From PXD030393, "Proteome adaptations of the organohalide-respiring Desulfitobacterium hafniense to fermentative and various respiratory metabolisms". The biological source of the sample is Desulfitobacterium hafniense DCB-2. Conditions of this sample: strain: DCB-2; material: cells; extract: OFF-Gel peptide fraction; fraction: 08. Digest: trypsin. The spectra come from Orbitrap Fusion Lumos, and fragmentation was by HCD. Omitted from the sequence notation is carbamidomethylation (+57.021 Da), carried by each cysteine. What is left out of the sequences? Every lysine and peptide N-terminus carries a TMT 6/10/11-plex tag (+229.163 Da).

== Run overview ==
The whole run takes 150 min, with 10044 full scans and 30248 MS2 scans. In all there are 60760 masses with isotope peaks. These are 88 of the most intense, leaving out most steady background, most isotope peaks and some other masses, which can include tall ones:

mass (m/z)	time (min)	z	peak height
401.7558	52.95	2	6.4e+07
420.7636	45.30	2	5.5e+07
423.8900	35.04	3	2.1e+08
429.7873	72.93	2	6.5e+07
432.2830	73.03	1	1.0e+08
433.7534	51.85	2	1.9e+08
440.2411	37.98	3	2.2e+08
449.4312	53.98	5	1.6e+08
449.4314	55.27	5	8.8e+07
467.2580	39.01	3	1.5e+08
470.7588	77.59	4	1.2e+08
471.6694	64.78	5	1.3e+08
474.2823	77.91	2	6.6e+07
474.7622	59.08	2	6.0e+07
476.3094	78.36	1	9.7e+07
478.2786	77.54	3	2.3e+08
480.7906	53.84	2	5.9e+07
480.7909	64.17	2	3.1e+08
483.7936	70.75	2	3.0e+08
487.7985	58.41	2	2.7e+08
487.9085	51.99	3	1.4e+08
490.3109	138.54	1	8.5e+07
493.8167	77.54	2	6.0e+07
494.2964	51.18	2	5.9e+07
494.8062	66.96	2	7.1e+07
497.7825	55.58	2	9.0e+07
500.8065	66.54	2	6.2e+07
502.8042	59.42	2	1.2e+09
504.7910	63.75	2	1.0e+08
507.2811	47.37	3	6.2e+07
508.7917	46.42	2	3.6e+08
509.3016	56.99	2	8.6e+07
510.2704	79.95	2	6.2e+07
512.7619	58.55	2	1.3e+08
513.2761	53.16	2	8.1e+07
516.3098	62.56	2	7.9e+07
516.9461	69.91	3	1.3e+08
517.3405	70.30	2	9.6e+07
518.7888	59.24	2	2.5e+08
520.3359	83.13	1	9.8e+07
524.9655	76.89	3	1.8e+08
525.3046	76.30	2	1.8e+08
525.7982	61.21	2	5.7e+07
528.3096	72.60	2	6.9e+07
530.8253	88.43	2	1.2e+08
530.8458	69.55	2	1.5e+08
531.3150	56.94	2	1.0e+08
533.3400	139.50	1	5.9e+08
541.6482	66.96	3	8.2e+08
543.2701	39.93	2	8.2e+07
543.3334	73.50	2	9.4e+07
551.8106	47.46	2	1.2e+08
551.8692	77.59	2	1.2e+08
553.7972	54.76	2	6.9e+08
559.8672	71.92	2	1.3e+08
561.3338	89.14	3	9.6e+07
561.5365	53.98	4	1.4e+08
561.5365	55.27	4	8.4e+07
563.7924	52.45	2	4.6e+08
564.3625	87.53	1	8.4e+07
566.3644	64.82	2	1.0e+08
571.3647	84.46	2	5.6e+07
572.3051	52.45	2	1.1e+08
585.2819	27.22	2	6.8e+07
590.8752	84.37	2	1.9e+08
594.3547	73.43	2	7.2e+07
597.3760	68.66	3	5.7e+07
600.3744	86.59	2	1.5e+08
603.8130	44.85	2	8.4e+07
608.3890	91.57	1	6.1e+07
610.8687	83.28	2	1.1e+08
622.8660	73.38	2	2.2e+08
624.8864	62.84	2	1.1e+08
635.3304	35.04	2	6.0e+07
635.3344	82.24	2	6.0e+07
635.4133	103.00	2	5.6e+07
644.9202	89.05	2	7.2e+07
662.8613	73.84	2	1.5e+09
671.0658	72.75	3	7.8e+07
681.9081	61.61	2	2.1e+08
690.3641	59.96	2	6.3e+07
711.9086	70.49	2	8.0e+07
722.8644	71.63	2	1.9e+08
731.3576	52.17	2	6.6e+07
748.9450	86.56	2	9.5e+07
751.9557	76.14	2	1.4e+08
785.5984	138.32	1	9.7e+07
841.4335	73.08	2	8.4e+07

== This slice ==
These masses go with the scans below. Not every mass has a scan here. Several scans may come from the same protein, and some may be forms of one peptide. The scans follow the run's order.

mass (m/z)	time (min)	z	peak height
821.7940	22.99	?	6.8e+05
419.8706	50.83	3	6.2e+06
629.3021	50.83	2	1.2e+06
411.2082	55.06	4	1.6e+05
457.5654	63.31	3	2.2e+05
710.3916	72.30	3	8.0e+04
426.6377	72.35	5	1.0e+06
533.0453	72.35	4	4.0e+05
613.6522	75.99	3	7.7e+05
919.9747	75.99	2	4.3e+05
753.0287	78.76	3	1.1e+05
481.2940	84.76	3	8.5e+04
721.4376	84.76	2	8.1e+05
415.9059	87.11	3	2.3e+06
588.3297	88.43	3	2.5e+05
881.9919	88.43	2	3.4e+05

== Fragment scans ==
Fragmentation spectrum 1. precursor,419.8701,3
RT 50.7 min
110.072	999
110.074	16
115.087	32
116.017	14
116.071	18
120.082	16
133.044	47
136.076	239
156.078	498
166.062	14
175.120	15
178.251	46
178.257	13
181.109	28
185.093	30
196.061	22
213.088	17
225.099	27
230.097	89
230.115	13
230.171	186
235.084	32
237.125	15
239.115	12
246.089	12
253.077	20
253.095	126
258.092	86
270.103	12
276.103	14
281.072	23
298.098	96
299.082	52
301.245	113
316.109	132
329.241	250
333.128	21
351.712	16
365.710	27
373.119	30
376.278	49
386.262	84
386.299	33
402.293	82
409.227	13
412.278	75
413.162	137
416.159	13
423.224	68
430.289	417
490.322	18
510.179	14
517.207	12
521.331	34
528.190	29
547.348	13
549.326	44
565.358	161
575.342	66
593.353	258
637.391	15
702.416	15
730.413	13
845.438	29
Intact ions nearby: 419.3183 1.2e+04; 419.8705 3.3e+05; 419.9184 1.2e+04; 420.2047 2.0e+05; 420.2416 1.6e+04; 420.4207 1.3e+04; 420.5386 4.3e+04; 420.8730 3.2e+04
Proposed sequence: VTYHDPCH
Confidence: confident
Fragment ions: 110.072: imm H, 133.044: imm C(cam), 136.076: imm Y, 156.078: y1, 185.093: int. DP-28, 213.088: int. DP, 225.099: int. HD-28, 230.097: int. PC-28, 230.171: tag ion, 253.095: int. HD, 258.092: int. PC, 298.098: y2-18, 301.245: a1, 316.109: y2, 329.241: b1, 333.128: y5(2+), 365.710: b4(2+), 373.119: int. DPC, 402.293: a2, 412.278: b2-18, 413.162: y3, 416.159: int. YHD, 423.224: b5(2+), 430.289: b2, 510.179: y4-18, 517.207: int. TYHD, 528.190: y4, 565.358: a3, 575.342: b3-18, 593.353: b3, 702.416: a4, 730.413: b4, 845.438: b5

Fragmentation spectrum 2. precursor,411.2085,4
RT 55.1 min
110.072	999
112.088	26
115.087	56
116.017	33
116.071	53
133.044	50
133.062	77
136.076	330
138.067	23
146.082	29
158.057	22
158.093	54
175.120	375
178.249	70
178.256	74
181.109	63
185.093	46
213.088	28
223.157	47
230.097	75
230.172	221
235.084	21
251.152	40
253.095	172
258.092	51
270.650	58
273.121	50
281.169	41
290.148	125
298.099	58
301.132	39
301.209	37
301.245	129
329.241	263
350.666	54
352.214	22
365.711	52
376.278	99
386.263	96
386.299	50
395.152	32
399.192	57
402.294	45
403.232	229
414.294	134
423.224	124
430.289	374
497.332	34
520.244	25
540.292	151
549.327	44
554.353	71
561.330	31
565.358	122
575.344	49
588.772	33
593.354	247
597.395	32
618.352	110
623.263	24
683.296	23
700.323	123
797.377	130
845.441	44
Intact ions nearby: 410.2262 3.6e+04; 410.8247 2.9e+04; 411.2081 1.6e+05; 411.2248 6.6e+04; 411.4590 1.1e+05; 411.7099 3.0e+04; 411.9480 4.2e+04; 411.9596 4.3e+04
Relative to scan 1, the neutral mass is about 384.22 Da heavier. Recurring here: scan 1's b1, b2, b3, b4(2+), b5 and b5(2+). Moved by the same mass: that scan's y1 to 540.292 (y4 here), y2 to 700.323 (y5 here), y3 to 797.377 (y6 here).
Proposed sequence: VTYHDPCHLN[Deamidated]R
Confidence: confident
Fragment ions: 110.072: imm H, 112.088: imm R-17, 133.044: imm C(cam), 136.076: imm Y, 158.093: y1-17, 175.120: y1, 185.093: int. DP-28, 213.088: int. DP, 223.157: int. HL-28, 230.097: int. PC-28, 230.172: tag ion, 251.152: int. HL, 253.095: int. HD, 258.092: int. PC, 270.650: y4(2+), 273.121: y2-17, 290.148: y2, 298.099: int. CH, 301.132: int. YH, 301.245: a1, 329.241: b1, 350.666: y5(2+), 365.711: b4(2+), 395.152: int. PCH, 399.192: y6(2+), 402.294: a2, 403.232: y3, 423.224: b5(2+), 430.289: b2, 540.292: y4, 565.358: a3, 575.344: b3-18, 593.354: b3, 623.263: int. PCHLN[Deamidated], 683.296: y5-17, 700.323: y5, 797.377: y6, 845.441: b5

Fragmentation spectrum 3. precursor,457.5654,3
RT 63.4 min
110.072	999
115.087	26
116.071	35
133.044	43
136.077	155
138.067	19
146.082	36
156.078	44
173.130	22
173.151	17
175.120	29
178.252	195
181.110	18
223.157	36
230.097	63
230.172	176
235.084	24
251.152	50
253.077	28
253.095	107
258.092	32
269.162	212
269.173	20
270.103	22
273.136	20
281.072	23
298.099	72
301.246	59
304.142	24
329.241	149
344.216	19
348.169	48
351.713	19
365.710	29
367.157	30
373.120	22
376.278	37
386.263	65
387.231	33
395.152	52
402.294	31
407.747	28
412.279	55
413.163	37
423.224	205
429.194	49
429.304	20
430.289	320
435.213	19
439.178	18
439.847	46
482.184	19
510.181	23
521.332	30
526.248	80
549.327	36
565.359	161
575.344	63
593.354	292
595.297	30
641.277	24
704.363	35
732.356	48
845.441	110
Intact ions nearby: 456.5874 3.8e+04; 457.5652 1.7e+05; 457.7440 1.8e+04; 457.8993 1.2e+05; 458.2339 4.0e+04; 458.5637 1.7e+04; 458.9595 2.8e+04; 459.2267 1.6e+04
Against scan 1, the neutral mass is about 113.09 Da heavier. Recurring here: scan 1's b1, b2, b3, b4(2+), b5 and b5(2+). Moved by the same mass: that scan's y1 to 269.162 (y2 here), y2 to 429.194 (y3 here), y3 to 526.248 (y4 here), y4 to 641.277 (y5 here).
Proposed sequence: VTYHDPCHL
Confidence: confident
Fragment ions: 110.072: imm H, 133.044: imm C(cam), 136.077: imm Y, 230.097: int. PC-28, 230.172: tag ion, 251.152: y2-18, 253.095: int. HD, 258.092: int. PC, 269.162: y2, 270.103: int. CH-28, 298.099: int. CH, 301.246: a1, 329.241: b1, 365.710: b4(2+), 373.120: int. DPC, 395.152: int. PCH, 402.294: a2, 412.279: b2-18, 423.224: b5(2+), 429.194: y3, 430.289: b2, 510.181: int. HDPC, 526.248: y4, 565.359: a3, 575.344: b3-18, 593.354: b3, 641.277: y5, 845.441: b5

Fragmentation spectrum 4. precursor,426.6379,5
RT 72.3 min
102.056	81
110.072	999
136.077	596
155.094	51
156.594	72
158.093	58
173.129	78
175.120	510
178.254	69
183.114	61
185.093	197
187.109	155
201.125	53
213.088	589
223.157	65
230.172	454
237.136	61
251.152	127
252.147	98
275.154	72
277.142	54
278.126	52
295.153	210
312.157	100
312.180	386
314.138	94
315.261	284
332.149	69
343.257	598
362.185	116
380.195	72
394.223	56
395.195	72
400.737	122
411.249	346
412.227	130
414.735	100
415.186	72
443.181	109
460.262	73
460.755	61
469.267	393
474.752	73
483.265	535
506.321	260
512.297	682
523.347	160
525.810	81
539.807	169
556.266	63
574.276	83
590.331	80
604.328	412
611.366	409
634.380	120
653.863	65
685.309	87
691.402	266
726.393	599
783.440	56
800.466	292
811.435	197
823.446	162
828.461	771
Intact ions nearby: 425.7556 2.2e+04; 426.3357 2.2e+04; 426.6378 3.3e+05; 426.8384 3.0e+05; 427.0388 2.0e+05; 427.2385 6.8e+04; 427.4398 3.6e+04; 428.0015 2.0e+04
Proposed sequence: IYQGHHLEVPDVTVHR
Confidence: confident
Fragment ions: 102.056: imm E, 110.072: imm H, 136.077: imm Y, 156.594: y2(2+), 158.093: y1-17, 173.129: int. VT-28, 175.120: y1, 183.114: int. VT-18, 185.093: int. PD-28, 201.125: int. VT, 213.088: int. PD, 223.157: int. HL-28, 230.172: tag ion, 237.136: int. VH, 251.152: int. HL, 275.154: y7(3+), 295.153: y2-17, 312.157: int. VPD, 312.180: y2, 315.261: a1, 332.149: int. GHH, 343.257: b1, 362.185: int. HLE-18, 380.195: int. HLE, 394.223: y3-17, 411.249: y3, 412.227: y7(2+), 414.735: b5(2+), 474.752: b6-17(2+), 483.265: b6(2+), 506.321: b2, 512.297: y4, 539.807: b7(2+), 604.328: b8(2+), 611.366: y5, 634.380: b3, 653.863: b9(2+), 691.402: b4, 726.393: y6, 800.466: a5, 811.435: b5-17, 823.446: y7, 828.461: b5

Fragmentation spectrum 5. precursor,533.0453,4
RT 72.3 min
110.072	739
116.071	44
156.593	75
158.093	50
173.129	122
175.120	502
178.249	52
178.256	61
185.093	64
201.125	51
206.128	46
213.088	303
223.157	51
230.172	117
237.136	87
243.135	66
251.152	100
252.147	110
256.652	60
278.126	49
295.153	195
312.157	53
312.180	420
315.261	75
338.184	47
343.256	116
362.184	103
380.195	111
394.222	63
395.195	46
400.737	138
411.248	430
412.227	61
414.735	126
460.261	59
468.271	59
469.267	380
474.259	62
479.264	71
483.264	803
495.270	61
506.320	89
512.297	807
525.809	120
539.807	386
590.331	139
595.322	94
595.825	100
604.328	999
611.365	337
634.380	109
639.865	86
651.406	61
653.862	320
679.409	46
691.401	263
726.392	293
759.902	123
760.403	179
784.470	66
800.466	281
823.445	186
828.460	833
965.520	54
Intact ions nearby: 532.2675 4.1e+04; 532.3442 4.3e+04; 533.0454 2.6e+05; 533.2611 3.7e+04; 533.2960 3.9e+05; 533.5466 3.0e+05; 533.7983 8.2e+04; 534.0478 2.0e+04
The same neutral mass as scan 4, at another charge and at about the same time. Recurring here: that scan's y2, y2(2+), y3, y4, y5, y6, y7 and y7(2+).
Proposed sequence: IYQGHHLEVPDVTVHR
Confidence: confident
Fragment ions: 110.072: imm H, 156.593: y2(2+), 158.093: y1-17, 173.129: int. VT-28, 175.120: y1, 185.093: int. PD-28, 201.125: int. VT, 206.128: y3(2+), 213.088: int. PD, 223.157: int. HL-28, 230.172: tag ion, 237.136: int. VH, 243.135: int. LE, 251.152: int. HL, 256.652: y4(2+), 295.153: y2-17, 312.157: int. VPD, 312.180: y2, 315.261: a1, 338.184: int. TVH, 343.256: b1, 362.184: int. HLE-18, 380.195: int. HLE, 394.222: y3-17, 411.248: y3, 412.227: y7(2+), 414.735: b5(2+), 474.259: b6-18(2+), 479.264: int. HLEV, 483.264: b6(2+), 495.270: y4-17, 506.320: b2, 512.297: y4, 539.807: b7(2+), 595.322: b8-18(2+), 595.825: b8-18(2+) isotope, 604.328: b8(2+), 611.365: y5, 634.380: b3, 653.862: b9(2+), 691.401: b4, 726.392: y6, 759.902: b11(2+), 760.403: b11(2+) isotope, 800.466: a5, 823.445: y7, 828.460: b5, 965.520: b6

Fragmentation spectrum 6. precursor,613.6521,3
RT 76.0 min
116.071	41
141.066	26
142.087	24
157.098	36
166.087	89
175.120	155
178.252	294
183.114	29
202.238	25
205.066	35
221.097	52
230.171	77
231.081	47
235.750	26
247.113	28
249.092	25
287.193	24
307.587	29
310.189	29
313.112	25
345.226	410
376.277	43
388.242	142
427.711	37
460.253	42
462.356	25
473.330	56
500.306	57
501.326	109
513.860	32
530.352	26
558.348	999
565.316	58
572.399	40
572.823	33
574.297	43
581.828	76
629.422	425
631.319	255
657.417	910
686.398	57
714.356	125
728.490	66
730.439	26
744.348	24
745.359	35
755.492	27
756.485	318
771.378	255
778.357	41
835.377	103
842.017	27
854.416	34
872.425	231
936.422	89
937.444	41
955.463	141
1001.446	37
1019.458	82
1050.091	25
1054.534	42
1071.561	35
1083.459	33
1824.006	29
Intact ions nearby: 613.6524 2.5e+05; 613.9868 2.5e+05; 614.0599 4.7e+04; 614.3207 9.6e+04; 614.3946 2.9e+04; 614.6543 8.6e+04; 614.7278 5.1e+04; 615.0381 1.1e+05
Proposed sequence: GTLGVVM[Oxidation]TGM[Oxidation]GNDGLR
Confidence: confident
Fragment ions: 157.098: int. GV, 175.120: y1, 205.066: int. GM[Oxidation], 221.097: int. M[Oxidation]T-28, 230.171: tag ion, 231.081: int. M[Oxidation]T-18, 247.113: int. VM[Oxidation], 249.092: int. M[Oxidation]T, 287.193: b1, 345.226: y3, 388.242: b2, 460.253: y4, 473.330: a3, 501.326: b3, 530.352: a4, 558.348: b4, 574.297: y5, 629.422: a5, 631.319: y6, 657.417: b5, 714.356: y7-64, 728.490: a6, 756.485: b6, 771.378: y8-64, 778.357: y7, 835.377: y8, 872.425: y9-64, 936.422: y9, 1019.458: y10-64, 1083.459: y10

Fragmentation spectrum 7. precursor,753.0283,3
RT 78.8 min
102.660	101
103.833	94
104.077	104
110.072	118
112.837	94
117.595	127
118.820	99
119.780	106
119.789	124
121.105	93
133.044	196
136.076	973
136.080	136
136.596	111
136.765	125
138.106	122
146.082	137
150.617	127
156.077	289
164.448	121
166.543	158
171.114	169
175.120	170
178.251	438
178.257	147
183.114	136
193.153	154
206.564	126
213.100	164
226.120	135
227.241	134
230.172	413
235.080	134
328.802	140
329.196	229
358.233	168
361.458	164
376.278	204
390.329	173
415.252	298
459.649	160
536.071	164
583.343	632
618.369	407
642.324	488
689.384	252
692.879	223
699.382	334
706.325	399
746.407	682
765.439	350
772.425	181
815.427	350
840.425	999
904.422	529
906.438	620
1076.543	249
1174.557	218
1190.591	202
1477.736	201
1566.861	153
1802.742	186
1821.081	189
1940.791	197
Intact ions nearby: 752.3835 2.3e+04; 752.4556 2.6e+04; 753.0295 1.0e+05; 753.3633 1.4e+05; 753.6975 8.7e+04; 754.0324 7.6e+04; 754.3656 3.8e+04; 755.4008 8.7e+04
Proposed sequence: QGPAYCLGGGYPTPTDAM[Oxidation]R
Confidence: confident
Fragment ions: 133.044: imm C(cam), 136.076: imm Y, 175.120: y1, 226.120: int. GPA, 230.172: tag ion, 329.196: y3-64, 358.233: b1, 415.252: b2, 583.343: b4, 642.324: y6-64, 706.325: y6, 746.407: b5, 840.425: y8-64, 904.422: y8, 906.438: b6, 1076.543: b8, 1174.557: y12-64, 1190.591: b10

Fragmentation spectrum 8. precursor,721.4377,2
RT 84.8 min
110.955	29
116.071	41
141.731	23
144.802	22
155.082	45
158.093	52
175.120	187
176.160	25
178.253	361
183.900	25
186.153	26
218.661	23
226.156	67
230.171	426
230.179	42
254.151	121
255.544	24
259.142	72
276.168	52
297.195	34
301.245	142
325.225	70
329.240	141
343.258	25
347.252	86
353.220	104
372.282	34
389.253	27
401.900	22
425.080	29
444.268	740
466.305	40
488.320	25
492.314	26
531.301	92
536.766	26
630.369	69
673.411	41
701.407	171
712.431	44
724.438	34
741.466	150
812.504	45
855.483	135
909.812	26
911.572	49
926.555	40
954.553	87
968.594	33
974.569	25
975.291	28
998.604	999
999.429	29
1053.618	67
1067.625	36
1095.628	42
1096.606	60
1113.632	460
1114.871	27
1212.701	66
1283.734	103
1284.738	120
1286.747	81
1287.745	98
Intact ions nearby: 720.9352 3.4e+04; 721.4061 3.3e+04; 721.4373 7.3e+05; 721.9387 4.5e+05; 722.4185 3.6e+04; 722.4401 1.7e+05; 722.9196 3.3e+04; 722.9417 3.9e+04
Proposed sequence: VN[Deamidated]SVAPGVVLTR
Confidence: confident
Fragment ions: 155.082: int. PG, 158.093: y1-17, 175.120: y1, 230.171: tag ion, 254.151: int. PGV, 259.142: y2-17, 276.168: y2, 301.245: a1, 329.240: b1, 353.220: int. PGVV, 389.253: y3, 444.268: b2, 466.305: int. PGVVL, 488.320: y4, 531.301: b3, 630.369: b4, 673.411: a5, 701.407: b5, 712.431: precursor-18(2+), 724.438: y7-17, 741.466: y7, 812.504: y8, 855.483: b7, 911.572: y9, 926.555: a8, 954.553: b8, 998.604: y10, 1053.618: b9, 1095.628: y11-18, 1096.606: y11-17, 1113.632: y11

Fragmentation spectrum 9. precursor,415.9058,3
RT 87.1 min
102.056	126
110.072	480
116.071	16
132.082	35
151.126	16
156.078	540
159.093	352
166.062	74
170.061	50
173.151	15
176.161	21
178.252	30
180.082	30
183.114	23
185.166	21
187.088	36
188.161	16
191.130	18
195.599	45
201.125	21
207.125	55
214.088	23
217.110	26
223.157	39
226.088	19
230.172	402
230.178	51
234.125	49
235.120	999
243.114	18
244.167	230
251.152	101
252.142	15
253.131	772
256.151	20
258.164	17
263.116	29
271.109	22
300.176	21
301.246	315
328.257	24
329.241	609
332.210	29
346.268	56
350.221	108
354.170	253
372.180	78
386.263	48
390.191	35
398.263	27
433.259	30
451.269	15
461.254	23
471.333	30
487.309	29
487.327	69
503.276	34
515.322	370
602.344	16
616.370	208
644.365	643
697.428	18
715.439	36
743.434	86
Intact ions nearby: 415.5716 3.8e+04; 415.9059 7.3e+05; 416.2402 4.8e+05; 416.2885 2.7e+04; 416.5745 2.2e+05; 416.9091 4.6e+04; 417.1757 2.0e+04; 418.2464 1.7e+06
Proposed sequence: VWEVLHPH
Confidence: confident
Fragment ions: 102.056: imm E, 110.072: imm H, 156.078: y1, 159.093: imm W, 195.599: y3(2+), 223.157: int. LH-28, 230.172: tag ion, 235.120: y2-18, 251.152: int. LH, 252.142: y4(2+), 253.131: y2, 301.246: a1, 329.241: b1, 350.221: int. VLH, 372.180: y3-18, 390.191: y3, 487.327: a2, 503.276: y4, 515.322: b2, 602.344: y5, 616.370: a3, 644.365: b3, 715.439: a4, 743.434: b4

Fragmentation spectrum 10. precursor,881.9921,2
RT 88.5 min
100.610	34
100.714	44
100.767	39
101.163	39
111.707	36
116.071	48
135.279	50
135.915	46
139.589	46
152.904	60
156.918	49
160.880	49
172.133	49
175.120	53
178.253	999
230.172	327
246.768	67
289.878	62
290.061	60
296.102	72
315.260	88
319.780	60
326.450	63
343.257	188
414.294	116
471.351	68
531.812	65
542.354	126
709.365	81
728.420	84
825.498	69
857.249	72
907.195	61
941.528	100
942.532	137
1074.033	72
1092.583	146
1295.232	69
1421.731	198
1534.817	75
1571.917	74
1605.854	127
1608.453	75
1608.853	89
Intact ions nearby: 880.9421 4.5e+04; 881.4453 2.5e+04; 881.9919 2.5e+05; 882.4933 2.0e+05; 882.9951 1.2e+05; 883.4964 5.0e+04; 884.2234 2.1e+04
Proposed sequence: LAQEGVNIAVNYSR
Confidence: confident
Fragment ions: 175.120: y1, 230.172: tag ion, 315.260: a1, 343.257: b1, 414.294: b2, 542.354: b3, 709.365: y6, 728.420: b5, 941.528: b7, 1092.583: y10

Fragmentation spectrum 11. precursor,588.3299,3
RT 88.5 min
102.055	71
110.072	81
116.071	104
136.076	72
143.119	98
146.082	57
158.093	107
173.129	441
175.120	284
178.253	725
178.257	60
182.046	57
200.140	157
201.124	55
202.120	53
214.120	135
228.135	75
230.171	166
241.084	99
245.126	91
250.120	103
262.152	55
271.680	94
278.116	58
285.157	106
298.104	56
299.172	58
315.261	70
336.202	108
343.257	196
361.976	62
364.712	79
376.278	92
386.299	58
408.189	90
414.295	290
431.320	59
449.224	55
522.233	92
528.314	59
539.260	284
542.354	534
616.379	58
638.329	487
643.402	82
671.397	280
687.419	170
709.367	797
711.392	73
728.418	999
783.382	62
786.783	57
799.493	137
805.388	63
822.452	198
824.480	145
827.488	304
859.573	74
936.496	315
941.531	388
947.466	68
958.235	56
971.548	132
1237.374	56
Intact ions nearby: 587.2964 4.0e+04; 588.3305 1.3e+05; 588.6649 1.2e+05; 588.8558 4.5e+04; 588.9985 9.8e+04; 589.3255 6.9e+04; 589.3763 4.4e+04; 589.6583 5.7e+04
The same neutral mass as scan 10, at another charge and at about the same time. Shared peaks include that scan's b1, b2, b3, b5, b7, y1 and y6.
Proposed sequence: LAQEGVNIAVNYSR
Confidence: confident
Fragment ions: 102.055: imm E, 136.076: imm Y, 158.093: y1-17, 175.120: y1, 200.140: int. NI-28, 214.120: int. VN, 228.135: int. NI, 230.171: tag ion, 245.126: y2-17, 250.120: int. NY-28, 262.152: y2, 278.116: int. NY, 285.157: int. AVN, 299.172: int. NIA, 315.261: a1, 343.257: b1, 386.299: a2, 408.189: y3-17, 414.295: b2, 522.233: y4-17, 539.260: y4, 542.354: b3, 638.329: y5, 643.402: a4, 671.397: b4, 709.367: y6, 711.392: b5-17, 728.418: b5, 799.493: a6, 822.452: y7, 827.488: b6, 936.496: y8, 941.531: b7

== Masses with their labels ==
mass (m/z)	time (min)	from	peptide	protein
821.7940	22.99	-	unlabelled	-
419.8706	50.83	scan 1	VTYHDPCH	Glycolate oxidase iron-sulfur subunit (B8FWM0)
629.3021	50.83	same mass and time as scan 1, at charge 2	VTYHDPCH	Glycolate oxidase iron-sulfur subunit (B8FWM0)
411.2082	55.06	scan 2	VTYHDPCHLN[Deamidated]R	Glycolate oxidase iron-sulfur subunit (B8FWM0)
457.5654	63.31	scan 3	VTYHDPCHL	Glycolate oxidase iron-sulfur subunit (B8FWM0)
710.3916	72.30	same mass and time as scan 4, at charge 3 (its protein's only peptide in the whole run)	IYQGHHLEVPDVTVHR	Diacylglycerol kinase catalytic region (B8FX46) (rests on one peptide)
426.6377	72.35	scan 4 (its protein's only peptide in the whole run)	IYQGHHLEVPDVTVHR	Diacylglycerol kinase catalytic region (B8FX46) (rests on one peptide)
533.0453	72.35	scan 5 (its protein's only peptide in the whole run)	IYQGHHLEVPDVTVHR	Diacylglycerol kinase catalytic region (B8FX46) (rests on one peptide)
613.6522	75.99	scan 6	GTLGVVM[Oxidation]TGM[Oxidation]GNDGLR	cheB
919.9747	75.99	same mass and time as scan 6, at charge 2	GTLGVVM[Oxidation]TGM[Oxidation]GNDGLR	cheB
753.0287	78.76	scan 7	QGPAYCLGGGYPTPTDAM[Oxidation]R	Hydantoinase/oxoprolinase (B8FWE8)
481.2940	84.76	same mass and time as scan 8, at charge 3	VN[Deamidated]SVAPGVVLTR	Short-chain dehydrogenase/reductase SDR (B8G2K9)
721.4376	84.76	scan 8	VN[Deamidated]SVAPGVVLTR	Short-chain dehydrogenase/reductase SDR (B8G2K9)
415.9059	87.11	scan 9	VWEVLHPH	Hydantoinase/oxoprolinase (B8FWE8)
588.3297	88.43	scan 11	LAQEGVNIAVNYSR	Short-chain dehydrogenase/reductase SDR (B8G2K9)
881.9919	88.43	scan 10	LAQEGVNIAVNYSR	Short-chain dehydrogenase/reductase SDR (B8G2K9)

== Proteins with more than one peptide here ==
- Scans 1, 2 and 3: 3 peptides of Glycolate oxidase iron-sulfur subunit (Dhaf_4517, B8FWM0). These scans cover residues 314-324 of its 434 residues.
- Scans 7 and 9: 2 peptides of Hydantoinase/oxoprolinase (Dhaf_2734, B8FWE8). These scans cover residues 324-342 and 407-414 of its 559 residues.
- Scans 8, 10 and 11: 2 peptides of Short-chain dehydrogenase/reductase SDR (Dhaf_3341, B8G2K9). These scans cover residues 24-37 and 180-191 of its 245 residues.